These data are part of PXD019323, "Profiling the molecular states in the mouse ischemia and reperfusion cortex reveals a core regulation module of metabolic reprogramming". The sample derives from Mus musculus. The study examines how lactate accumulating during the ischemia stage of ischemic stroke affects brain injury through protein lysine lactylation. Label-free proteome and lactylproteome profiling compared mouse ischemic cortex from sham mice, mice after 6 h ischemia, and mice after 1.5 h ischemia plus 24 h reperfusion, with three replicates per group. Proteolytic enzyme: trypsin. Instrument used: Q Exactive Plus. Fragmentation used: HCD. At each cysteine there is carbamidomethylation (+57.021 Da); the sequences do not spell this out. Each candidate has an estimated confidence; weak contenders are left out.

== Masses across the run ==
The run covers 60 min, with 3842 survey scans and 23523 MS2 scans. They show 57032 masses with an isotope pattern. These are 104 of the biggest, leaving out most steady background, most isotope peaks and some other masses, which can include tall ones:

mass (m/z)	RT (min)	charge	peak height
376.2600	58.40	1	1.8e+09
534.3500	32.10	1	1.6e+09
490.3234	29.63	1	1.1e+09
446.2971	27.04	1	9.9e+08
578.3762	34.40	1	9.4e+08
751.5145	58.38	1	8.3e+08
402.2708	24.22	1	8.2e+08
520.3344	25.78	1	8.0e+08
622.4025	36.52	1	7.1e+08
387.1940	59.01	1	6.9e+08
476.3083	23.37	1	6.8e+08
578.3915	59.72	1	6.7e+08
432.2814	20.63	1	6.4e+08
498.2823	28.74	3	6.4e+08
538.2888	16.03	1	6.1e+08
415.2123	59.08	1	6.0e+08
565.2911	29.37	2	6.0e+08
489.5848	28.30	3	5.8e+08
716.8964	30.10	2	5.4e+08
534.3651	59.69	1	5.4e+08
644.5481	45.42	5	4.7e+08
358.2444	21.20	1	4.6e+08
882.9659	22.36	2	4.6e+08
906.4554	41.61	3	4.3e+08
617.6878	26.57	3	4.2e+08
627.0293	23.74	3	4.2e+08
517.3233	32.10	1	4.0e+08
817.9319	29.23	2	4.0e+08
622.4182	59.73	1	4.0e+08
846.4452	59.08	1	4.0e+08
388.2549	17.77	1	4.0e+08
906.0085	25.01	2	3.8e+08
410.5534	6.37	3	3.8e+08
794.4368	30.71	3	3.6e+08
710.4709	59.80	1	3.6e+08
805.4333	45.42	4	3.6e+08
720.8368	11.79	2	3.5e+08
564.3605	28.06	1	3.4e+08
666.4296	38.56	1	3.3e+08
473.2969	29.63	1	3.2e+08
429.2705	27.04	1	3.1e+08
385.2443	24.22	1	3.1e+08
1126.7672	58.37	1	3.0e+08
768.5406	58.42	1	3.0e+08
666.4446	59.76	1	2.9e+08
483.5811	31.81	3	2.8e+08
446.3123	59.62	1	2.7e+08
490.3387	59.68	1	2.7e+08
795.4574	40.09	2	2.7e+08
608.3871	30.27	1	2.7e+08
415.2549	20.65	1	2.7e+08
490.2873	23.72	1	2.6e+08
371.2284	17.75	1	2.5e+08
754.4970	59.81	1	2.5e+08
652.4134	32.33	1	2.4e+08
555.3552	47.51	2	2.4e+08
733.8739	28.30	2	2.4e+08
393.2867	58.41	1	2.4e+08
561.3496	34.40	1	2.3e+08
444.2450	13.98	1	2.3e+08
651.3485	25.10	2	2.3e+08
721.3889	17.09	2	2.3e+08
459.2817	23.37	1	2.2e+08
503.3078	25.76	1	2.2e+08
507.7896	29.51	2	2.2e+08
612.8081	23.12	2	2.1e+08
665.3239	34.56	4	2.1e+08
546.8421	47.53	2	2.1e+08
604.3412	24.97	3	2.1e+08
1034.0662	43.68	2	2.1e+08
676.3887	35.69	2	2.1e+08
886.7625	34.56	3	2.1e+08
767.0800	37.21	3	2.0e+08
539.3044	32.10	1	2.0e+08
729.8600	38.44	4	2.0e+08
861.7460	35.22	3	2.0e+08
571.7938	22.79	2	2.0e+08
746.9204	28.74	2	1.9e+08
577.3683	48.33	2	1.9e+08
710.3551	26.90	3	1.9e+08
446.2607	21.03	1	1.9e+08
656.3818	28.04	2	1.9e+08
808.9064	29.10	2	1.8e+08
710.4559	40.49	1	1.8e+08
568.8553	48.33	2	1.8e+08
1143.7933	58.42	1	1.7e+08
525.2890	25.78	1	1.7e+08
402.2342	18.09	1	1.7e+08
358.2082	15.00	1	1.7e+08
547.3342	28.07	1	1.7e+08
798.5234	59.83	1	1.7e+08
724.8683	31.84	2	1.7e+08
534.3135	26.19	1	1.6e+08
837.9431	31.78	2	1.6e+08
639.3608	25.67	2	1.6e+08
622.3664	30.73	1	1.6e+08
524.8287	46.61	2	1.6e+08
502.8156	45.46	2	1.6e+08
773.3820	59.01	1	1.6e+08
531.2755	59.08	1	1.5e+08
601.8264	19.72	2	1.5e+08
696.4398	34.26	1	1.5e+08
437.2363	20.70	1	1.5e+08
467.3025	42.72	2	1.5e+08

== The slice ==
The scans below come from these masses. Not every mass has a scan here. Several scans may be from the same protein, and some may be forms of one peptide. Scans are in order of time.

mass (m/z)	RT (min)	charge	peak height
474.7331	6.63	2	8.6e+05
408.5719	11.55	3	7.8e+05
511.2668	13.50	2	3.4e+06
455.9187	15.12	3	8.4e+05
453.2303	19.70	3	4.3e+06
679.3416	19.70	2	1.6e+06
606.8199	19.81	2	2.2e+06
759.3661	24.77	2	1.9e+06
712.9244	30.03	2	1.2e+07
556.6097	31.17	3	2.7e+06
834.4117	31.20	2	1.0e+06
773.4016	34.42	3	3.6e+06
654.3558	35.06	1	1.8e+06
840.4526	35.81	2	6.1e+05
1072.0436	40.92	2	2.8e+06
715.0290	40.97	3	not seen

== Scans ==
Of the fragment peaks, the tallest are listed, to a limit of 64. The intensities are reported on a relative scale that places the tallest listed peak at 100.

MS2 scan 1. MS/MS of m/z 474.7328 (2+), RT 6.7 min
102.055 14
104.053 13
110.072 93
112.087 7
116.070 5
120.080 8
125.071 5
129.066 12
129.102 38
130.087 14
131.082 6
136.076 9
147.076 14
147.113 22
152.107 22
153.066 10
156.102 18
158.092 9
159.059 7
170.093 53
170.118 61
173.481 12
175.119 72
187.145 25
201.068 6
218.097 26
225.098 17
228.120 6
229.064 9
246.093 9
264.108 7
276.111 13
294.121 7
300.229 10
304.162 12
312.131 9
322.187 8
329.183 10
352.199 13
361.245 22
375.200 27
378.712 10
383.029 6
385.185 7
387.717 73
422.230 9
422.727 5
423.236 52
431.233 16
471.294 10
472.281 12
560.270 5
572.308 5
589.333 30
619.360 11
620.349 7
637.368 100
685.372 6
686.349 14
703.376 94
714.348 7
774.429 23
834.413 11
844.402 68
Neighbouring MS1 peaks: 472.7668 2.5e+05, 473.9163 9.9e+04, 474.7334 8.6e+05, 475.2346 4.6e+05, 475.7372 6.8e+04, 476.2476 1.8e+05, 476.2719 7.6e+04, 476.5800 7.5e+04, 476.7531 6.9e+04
Possible sequences:
#1 NMNK(hib)AER | high
From: Bleomycin hydrolase (Blmh, Q8R016)
Labelled peaks:
102.055  E immonium
104.053  M immonium
112.087  R-NH3 immonium
158.092  y1-NH3
175.119  y1
218.097  a2
229.064  b2-NH3
246.093  b2
304.162  y2
375.200  y3
572.308  y4-NH3
589.333  y4
685.372  y5-H2O
686.349  y5-NH3
703.376  y5
834.413  y6

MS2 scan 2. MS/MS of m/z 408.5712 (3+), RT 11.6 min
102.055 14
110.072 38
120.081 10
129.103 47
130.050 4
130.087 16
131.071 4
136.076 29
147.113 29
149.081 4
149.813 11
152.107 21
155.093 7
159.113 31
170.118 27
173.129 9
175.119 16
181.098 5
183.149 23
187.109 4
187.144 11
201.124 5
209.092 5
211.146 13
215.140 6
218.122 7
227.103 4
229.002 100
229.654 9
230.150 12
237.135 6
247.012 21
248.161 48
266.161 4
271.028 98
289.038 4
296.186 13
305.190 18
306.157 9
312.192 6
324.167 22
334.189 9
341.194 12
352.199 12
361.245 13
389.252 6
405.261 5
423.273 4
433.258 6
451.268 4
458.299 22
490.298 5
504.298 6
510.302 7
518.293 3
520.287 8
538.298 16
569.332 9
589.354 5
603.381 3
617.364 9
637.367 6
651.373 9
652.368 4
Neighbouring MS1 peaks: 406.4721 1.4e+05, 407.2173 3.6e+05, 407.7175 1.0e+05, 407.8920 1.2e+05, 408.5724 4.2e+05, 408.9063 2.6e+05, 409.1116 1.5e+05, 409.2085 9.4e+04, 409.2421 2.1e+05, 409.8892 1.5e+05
Possible sequences:
#1 SVHK(hib)VEPITK | high
From: Proteasome subunit alpha type-2 (Psma2, P49722)
Labelled peaks:
102.055  E immonium
110.072  H immonium
129.103  y1-H2O
130.087  y1-NH3
147.113  y1
159.113  a2
187.109  b2
229.654  y4++
230.150  y2-H2O
248.161  y2
306.157  b3-H2O
312.192  internal PIT
324.167  b3
361.245  y3
451.268  internal VHK(hib)
458.299  y4
510.302  y8-H2O++
520.287  b4-H2O
538.298  b4
569.332  y5-H2O
637.367  b5

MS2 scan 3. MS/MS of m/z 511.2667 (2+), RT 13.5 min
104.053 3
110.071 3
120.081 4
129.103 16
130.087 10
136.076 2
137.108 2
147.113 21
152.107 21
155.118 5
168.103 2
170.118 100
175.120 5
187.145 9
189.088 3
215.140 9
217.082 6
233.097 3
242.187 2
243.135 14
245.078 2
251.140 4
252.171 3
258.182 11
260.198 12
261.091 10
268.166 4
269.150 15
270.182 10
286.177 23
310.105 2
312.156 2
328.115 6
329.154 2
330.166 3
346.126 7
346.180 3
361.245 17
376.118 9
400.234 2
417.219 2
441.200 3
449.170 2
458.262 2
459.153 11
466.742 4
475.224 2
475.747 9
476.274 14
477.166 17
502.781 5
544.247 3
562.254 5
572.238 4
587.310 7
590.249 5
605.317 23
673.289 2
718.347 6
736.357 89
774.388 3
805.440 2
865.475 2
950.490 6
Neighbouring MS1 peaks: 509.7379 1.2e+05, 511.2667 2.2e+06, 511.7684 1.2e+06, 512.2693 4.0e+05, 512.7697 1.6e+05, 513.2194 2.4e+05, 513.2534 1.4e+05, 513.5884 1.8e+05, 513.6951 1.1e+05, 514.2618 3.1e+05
Possible sequences:
#1 AK(hib)MEDTLK | high
From: Glycine--tRNA ligase (Gars1, Q9CZD3)
Labelled peaks:
104.053  M immonium
129.103  y1-H2O
130.087  y1-NH3
147.113  y1
187.145  internal TL-CO
189.088  internal DT-CO
215.140  internal TL
217.082  internal DT
233.097  internal ME-CO
242.187  y2-H2O
245.078  internal ED
258.182  a2
260.198  y2
261.091  internal ME
268.166  b2-H2O
269.150  b2-NH3
286.177  b2
312.156  internal DTL-H2O
328.115  internal EDT-H2O
330.166  internal DTL
346.126  internal EDT
346.180  internal K(hib)M
361.245  y3
376.118  internal MED
417.219  b3
458.262  y4-H2O
466.742  y7-H2O++
475.224  internal K(hib)ME
475.747  y7++
476.274  y4
477.166  internal MEDT
587.310  y5-H2O
590.249  internal K(hib)MED
605.317  y5
718.347  y6-H2O
736.357  y6
950.490  y7

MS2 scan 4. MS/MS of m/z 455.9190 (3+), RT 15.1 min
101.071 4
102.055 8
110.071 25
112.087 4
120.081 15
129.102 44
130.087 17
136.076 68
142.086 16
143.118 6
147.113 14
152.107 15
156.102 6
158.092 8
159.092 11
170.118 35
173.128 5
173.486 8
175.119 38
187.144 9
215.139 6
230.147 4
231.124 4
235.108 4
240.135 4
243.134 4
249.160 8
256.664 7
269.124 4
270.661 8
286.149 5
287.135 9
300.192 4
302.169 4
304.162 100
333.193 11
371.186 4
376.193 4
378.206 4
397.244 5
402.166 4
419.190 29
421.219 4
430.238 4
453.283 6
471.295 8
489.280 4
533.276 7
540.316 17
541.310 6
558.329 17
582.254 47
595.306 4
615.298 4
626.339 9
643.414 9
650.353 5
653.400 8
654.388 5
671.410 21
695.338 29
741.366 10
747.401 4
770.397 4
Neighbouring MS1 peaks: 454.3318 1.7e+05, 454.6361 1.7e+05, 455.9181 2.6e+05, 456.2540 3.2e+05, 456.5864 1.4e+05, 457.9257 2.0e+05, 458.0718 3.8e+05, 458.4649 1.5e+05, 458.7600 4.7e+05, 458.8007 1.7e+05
Possible sequences:
#1 KQK(hib)SILYDER | high
From: Proteasome subunit alpha type-2 (Psma2, P49722)
Labelled peaks:
101.071  Q immonium
102.055  E immonium
112.087  R-NH3 immonium
120.081  b2-H2O++
136.076  Y immonium
158.092  y1-NH3
175.119  y1
240.135  b2-NH3
270.661  b4-H2O++
286.149  y2-H2O
287.135  y2-NH3
304.162  y2
402.166  y3-NH3
419.190  y3
453.283  b3-H2O
471.295  b3
540.316  b4-H2O
558.329  b4
582.254  y4
643.414  a5
653.400  b5-H2O
654.388  b5-NH3
671.410  b5
695.338  y5

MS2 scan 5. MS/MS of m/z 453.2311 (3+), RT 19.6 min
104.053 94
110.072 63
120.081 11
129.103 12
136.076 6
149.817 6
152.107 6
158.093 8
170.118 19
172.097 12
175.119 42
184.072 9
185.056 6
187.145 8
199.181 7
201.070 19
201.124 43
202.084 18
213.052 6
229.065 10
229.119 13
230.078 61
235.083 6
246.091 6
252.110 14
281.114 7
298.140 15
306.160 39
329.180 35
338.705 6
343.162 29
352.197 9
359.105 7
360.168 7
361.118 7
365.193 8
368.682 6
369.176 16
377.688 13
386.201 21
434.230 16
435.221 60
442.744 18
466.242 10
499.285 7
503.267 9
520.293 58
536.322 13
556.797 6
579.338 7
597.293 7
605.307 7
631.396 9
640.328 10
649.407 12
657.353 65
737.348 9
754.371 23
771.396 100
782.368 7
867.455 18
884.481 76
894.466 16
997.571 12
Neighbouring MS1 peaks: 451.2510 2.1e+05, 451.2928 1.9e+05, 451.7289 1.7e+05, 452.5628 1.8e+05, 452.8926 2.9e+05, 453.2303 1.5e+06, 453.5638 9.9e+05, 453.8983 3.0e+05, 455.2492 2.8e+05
Possible sequences:
#1 MNDILNHK(hib)MR | high
From: Bleomycin hydrolase (Blmh, Q8R016)
Labelled peaks:
104.053  M immonium
110.072  H immonium
158.093  y1-NH3
175.119  y1
201.124  internal DI-CO
202.084  internal ND-CO
229.065  b2-NH3
229.119  internal DI
230.078  internal ND
246.091  b2
252.110  internal NH
306.160  y2
329.180  y4++
343.162  internal NDI
352.197  internal HK(hib)
361.118  b3
365.193  internal LNH
377.688  y5-NH3++
386.201  y5++
434.230  y6-NH3++
442.744  y6++
466.242  internal NHK(hib)
499.285  y7++
503.267  y3-NH3
520.293  y3
556.797  y8++
605.307  y9-NH3++
640.328  y4-NH3
657.353  y4
754.371  y5-NH3
771.396  y5
867.455  y6-NH3
884.481  y6
997.571  y7

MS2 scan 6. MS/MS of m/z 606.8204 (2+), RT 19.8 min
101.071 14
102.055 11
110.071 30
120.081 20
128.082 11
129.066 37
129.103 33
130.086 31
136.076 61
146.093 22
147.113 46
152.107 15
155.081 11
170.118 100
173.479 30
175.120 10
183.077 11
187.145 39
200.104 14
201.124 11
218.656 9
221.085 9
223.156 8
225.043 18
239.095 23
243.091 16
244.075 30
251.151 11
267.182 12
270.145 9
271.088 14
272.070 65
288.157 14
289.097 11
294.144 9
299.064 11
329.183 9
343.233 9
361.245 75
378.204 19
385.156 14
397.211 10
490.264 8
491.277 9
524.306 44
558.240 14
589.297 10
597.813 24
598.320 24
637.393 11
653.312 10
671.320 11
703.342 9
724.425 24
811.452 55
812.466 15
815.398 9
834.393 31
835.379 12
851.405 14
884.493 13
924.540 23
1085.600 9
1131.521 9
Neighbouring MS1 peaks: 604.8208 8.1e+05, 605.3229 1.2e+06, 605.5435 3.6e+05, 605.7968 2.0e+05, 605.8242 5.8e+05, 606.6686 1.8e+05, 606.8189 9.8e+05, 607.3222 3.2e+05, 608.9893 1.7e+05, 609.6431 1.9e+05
Possible sequences:
#1 QCLSSLYK(hib)K | high
From: COP9 signalosome complex subunit 3 (Cops3, O88543)
Labelled peaks:
101.071  a1
129.103  y1-H2O
130.086  y1-NH3
136.076  Y immonium
147.113  y1
201.124  internal LS
270.145  internal LSS-H2O
271.088  b2-H2O
272.070  b2-NH3
288.157  internal LSS
289.097  b2
343.233  y2-H2O
361.245  y2
378.204  internal YK(hib)
385.156  b3-NH3
524.306  y3
558.240  b5-H2O
597.813  parent-H2O++
598.320  parent-H2O++ isotope
637.393  y4
671.320  b6-H2O
724.425  y5
811.452  y6
924.540  y7

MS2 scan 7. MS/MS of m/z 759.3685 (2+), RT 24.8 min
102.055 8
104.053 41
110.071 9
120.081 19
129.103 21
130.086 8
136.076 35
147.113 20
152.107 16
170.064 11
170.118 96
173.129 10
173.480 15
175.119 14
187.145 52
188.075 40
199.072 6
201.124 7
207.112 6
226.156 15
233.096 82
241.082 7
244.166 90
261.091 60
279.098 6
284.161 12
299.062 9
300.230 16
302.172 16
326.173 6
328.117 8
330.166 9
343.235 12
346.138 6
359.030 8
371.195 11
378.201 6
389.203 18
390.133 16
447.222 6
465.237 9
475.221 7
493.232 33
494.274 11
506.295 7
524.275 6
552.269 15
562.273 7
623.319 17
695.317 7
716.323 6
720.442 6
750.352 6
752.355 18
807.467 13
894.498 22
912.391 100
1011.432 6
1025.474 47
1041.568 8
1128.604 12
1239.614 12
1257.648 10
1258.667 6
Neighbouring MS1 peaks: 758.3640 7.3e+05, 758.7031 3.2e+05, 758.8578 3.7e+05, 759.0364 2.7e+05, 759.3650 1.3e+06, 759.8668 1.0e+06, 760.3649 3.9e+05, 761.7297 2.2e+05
Possible sequences:
#1 MEESFSSK(hib)YVPK | high
From: Lamina-associated polypeptide 2, isoforms beta/delta/epsilon/gamma (Tmpo, Q61029)
Labelled peaks:
102.055  E immonium
104.053  M immonium
120.081  F immonium
129.103  y1-H2O
130.086  y1-NH3
136.076  Y immonium
147.113  y1
226.156  y2-H2O
233.096  a2
244.166  y2
261.091  b2
343.235  y3
371.195  internal SSK(hib)-H2O
389.203  internal SSK(hib)
390.133  b3
447.222  internal SK(hib)Y-H2O
465.237  internal SK(hib)Y
506.295  y4
552.269  internal SSK(hib)Y
720.442  y5
750.352  parent-H2O++
807.467  y6
894.498  y7
1041.568  y8
1128.604  y9
1239.614  y10-H2O
1257.648  y10

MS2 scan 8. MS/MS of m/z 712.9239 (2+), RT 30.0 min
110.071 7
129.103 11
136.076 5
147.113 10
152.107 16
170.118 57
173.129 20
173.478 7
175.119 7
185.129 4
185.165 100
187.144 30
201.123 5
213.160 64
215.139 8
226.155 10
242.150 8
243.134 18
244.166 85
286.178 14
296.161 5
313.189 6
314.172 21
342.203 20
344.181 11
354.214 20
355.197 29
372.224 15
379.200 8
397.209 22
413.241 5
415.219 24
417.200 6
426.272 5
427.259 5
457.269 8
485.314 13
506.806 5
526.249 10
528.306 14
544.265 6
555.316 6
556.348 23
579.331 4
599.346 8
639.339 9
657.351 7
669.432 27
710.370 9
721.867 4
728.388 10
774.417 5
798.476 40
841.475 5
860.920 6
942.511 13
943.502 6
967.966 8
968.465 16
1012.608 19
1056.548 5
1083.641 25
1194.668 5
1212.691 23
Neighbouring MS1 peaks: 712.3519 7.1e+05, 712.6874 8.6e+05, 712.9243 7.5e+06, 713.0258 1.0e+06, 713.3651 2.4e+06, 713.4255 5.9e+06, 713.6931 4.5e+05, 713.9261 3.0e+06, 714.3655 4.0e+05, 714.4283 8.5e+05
Possible sequences:
#1 VLEAK(hib)ELALQPK | high
From: Glycine--tRNA ligase (Gars1, Q9CZD3)
Labelled peaks:
129.103  y1-H2O
147.113  y1
185.129  internal LA
185.165  a2
213.160  b2
215.139  internal LE-CO
226.155  y2-H2O
242.150  internal LQ
243.134  internal LE
244.166  y2
286.178  internal AK(hib)
296.161  internal LEA-H2O
313.189  internal ALQ
314.172  internal LEA
342.203  b3
344.181  internal K(hib)E
354.214  y3-H2O
355.197  y3-NH3
372.224  y3
397.209  internal EAK(hib)-H2O
413.241  b4
415.219  internal EAK(hib)
426.272  internal LALQ
427.259  internal ELAL
457.269  internal K(hib)EL
485.314  y4
506.806  y8++
528.306  internal LEAK(hib)
544.265  internal EAK(hib)E
556.348  y5
669.432  y6
798.476  y7
1012.608  y8
1083.641  y9
1194.668  y10-H2O
1212.691  y10

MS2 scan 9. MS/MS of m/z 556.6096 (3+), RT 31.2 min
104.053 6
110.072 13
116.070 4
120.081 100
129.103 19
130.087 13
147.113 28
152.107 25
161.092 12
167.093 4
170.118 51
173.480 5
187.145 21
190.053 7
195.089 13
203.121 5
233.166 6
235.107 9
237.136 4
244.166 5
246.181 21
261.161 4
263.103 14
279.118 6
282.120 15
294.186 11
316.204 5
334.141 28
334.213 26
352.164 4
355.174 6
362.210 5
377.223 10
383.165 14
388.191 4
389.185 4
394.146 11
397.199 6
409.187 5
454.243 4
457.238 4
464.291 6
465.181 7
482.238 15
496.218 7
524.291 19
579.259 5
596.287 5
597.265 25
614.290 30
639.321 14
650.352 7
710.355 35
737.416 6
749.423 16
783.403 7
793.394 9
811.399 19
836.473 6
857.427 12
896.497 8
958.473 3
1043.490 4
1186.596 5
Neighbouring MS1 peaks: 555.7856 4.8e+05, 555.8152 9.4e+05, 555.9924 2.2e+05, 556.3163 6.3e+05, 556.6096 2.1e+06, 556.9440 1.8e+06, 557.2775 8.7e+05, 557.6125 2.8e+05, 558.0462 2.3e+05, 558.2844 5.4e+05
Possible sequences:
#1 TSGHVDK(hib)FADFMVK | high
From: Glycine--tRNA ligase (Gars1, Q9CZD3)
Labelled peaks:
104.053  M immonium
110.072  H immonium
120.081  F immonium
129.103  y1-H2O
130.087  y1-NH3
147.113  y1
161.092  a2
167.093  internal GH-CO
195.089  internal GH
235.107  internal DF-CO
237.136  internal HV
246.181  y2
263.103  internal DF
279.118  internal FM
282.120  internal SGH
334.141  internal FAD
334.213  internal K(hib)F-CO
352.164  internal HVD
355.174  a4
362.210  internal K(hib)F
377.223  y3
383.165  b4
394.146  internal DFM
397.199  b7-H2O++
409.187  internal GHVD
454.243  a5
465.181  internal ADFM
482.238  b5
524.291  y4
579.259  b6-H2O
597.265  b6
639.321  y5
710.355  y6
783.403  a7
793.394  b7-H2O
811.399  b7
857.427  y7
958.473  b8
1186.596  y9

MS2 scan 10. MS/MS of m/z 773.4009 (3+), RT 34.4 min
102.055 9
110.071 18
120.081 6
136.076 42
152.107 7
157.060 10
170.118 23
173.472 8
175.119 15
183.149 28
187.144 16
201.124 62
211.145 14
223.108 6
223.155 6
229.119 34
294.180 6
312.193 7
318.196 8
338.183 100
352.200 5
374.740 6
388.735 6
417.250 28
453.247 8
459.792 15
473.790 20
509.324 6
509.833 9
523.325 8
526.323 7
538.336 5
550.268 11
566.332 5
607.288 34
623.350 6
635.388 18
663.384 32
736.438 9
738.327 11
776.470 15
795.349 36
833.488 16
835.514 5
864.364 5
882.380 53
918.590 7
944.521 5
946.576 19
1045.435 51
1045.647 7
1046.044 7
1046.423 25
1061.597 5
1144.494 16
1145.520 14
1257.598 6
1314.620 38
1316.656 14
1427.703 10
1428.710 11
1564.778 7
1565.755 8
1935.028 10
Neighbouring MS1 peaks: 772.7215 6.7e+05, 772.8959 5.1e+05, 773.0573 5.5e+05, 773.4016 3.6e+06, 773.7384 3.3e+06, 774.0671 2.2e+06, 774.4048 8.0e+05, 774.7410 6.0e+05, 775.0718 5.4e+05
Possible sequences:
#1 VEPITK(hib)HIGLVYSGMGPDYR | high
From: Proteasome subunit alpha type-2 (Psma2, P49722)
Labelled peaks:
102.055  E immonium
110.071  H immonium
136.076  Y immonium
175.119  y1
183.149  internal PI-CO
201.124  a2
211.145  internal PI
229.119  b2
294.180  internal PIT-H2O
312.193  internal PIT
338.183  y2
352.200  internal K(hib)H
453.247  internal TK(hib)H
526.323  internal PITK(hib)
550.268  y4
566.332  internal ITK(hib)H
607.288  y5
663.384  internal PITK(hib)H
738.327  y6
776.470  internal PITK(hib)HI
795.349  y7
864.364  y8-H2O
882.380  y8
1045.435  y9
1061.597  b9
1257.598  y11
1314.620  y12
1427.703  y13
1428.710  y13 isotope
1564.778  y14

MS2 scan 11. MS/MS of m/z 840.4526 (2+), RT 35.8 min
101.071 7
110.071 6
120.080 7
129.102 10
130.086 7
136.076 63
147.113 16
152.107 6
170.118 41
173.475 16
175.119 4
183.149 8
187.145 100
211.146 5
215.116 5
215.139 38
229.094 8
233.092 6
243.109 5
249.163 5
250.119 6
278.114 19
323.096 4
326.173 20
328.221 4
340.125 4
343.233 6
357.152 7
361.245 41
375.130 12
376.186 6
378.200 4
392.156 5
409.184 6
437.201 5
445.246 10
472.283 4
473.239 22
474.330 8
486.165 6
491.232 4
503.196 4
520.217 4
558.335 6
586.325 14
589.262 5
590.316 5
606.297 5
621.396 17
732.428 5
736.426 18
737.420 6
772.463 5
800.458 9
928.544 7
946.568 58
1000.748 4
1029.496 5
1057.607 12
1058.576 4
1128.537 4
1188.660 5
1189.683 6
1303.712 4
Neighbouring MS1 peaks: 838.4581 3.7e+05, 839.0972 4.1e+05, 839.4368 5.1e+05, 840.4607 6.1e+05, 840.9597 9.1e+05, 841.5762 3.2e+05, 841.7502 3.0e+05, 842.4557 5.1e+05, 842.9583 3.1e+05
Possible sequences:
#1 TLYNNQPIDFLK(hib)K | high
From: Bleomycin hydrolase (Blmh, Q8R016)
Labelled peaks:
101.071  Q immonium
120.080  F immonium
129.102  y1-H2O
130.086  y1-NH3
136.076  Y immonium
147.113  y1
183.149  internal PI-CO
187.145  a2
211.146  internal PI
215.139  b2
229.094  internal NN
243.109  internal NQ
250.119  internal YN-CO
278.114  internal YN
326.173  internal PID
328.221  internal LK(hib)
343.233  y2-H2O
357.152  internal NNQ
361.245  y2
376.186  internal IDF
378.200  b3
392.156  internal YNN
473.239  internal PIDF
474.330  y3
520.217  internal YNNQ
586.325  y9-NH3++
589.262  b5-NH3
590.316  internal DFLK(hib)
606.297  b5
621.396  y4
736.426  y5
800.458  internal PIDFLK(hib)
928.544  y7-H2O
946.568  y7
1057.607  y8-NH3
1188.660  y9

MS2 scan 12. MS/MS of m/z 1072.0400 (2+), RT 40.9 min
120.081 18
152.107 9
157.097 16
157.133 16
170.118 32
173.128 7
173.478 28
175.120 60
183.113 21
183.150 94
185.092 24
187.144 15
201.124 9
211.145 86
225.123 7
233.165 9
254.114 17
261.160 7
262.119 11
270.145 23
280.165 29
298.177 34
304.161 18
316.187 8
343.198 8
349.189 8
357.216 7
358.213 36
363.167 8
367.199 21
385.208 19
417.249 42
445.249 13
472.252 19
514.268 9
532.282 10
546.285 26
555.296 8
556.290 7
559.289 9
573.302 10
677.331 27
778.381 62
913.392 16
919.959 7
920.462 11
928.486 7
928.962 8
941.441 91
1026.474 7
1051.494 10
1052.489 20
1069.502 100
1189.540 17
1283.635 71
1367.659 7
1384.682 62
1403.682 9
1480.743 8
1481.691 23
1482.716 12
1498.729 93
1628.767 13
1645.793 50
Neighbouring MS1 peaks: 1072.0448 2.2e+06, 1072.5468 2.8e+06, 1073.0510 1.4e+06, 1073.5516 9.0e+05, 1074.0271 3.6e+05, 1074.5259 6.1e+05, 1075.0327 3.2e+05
Possible sequences:
#1 ISSPLFNTK(hib)QYTMELER | high
From: UDP-N-acetylglucosamine--peptide N-acetylglucosaminyltransferase 110 kDa subunit (Ogt, Q8CGY8)
Labelled peaks:
120.081  F immonium
157.097  internal SP-CO
173.128  a2
175.120  y1
183.113  b2-H2O
183.150  internal PL-CO
185.092  internal SP
201.124  b2
211.145  internal PL
233.165  internal LF-CO
261.160  internal LF
262.119  internal FN
270.145  b3-H2O
280.165  internal SPL-H2O
298.177  internal SPL
304.161  y2
316.187  internal TK(hib)
343.198  internal K(hib)Q
357.216  a4
358.213  internal PLF
363.167  internal FNT
367.199  b4-H2O
385.208  b4
417.249  y3
445.249  internal SPLF
546.285  y4
573.302  internal PLFNT
677.331  y5
778.381  y6
919.959  y14-NH3++
920.462  b15++
941.441  y7
1051.494  y8-H2O
1069.502  y8
1283.635  y9
1367.659  y10-NH3
1384.682  y10
1481.691  y11-NH3
1498.729  y11
1628.767  y12-NH3
1645.793  y12

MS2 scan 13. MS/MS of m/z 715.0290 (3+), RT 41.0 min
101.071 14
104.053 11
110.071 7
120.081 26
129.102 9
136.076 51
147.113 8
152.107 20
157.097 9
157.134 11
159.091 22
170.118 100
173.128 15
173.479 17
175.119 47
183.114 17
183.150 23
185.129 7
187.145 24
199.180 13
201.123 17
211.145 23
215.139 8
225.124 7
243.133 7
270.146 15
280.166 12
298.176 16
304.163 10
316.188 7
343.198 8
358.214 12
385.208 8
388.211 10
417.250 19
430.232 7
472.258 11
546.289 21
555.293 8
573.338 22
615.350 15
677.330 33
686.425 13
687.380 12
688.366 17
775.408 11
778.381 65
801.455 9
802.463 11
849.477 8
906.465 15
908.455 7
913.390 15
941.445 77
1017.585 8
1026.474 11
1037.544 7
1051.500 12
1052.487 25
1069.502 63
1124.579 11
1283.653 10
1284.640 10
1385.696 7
The same neutral mass as scan 12, at another charge and at about the same time. The peaks in common include scan 12's y2, y3, y4, y5, y6, y7, y8 and y9.
Possible sequences:
#1 ISSPLFNTK(hib)QYTMELER | high
From: UDP-N-acetylglucosamine--peptide N-acetylglucosaminyltransferase 110 kDa subunit (Ogt, Q8CGY8)
Labelled peaks:
101.071  Q immonium
104.053  M immonium
120.081  F immonium
136.076  Y immonium
173.128  a2
175.119  y1
183.114  b2-H2O
183.150  internal PL-CO
201.123  b2
211.145  internal PL
215.139  internal EL-CO
225.124  internal EL-H2O
243.133  internal EL
270.146  b3-H2O
280.166  internal SPL-H2O
298.176  internal SPL
304.163  y2
316.188  internal TK(hib)
343.198  internal K(hib)Q
358.214  internal PLF
385.208  b4
417.250  y3
430.232  internal NTK(hib)
472.258  internal PLFN
546.289  y4
677.330  y5
778.381  y6
941.445  y7
1051.500  y8-H2O
1052.487  y8-NH3
1069.502  y8
1283.653  y9

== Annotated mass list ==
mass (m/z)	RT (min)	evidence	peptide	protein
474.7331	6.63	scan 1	NMNK(hib)AER	Blmh
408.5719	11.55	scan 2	SVHK(hib)VEPITK	Psma2
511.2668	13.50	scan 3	AK(hib)MEDTLK	Gars1
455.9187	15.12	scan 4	KQK(hib)SILYDER	Psma2
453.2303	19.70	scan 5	MNDILNHK(hib)MR	Blmh
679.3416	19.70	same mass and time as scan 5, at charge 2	MNDILNHK(hib)MR	Blmh
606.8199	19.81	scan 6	QCLSSLYK(hib)K	Cops3
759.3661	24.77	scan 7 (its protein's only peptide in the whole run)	MEESFSSK(hib)YVPK	Tmpo (rests on one peptide)
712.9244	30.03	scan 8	VLEAK(hib)ELALQPK	Gars1
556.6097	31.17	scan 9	TSGHVDK(hib)FADFMVK	Gars1
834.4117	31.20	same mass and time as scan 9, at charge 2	TSGHVDK(hib)FADFMVK	Gars1
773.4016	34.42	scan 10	VEPITK(hib)HIGLVYSGMGPDYR	Psma2
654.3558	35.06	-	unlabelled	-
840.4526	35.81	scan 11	TLYNNQPIDFLK(hib)K	Blmh
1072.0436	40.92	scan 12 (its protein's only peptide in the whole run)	ISSPLFNTK(hib)QYTMELER	Ogt (rests on one peptide)
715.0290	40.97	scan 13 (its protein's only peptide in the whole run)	ISSPLFNTK(hib)QYTMELER	Ogt (rests on one peptide)

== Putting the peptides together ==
- Scans 1, 5 and 11: 3 peptides of Bleomycin hydrolase (Blmh, Q8R016). These scans cover residues 177-186, 298-310 and 356-362 of its 455 residues.
- Scans 2, 4 and 10: 3 peptides of Proteasome subunit alpha type-2 (Psma2, P49722). These scans cover residues 51-84 of its 234 residues.
- Scans 3, 8 and 9: 3 peptides of Glycine--tRNA ligase (Gars1, Q9CZD3). These scans cover residues 94-105, 112-119 and 181-194 of its 729 residues.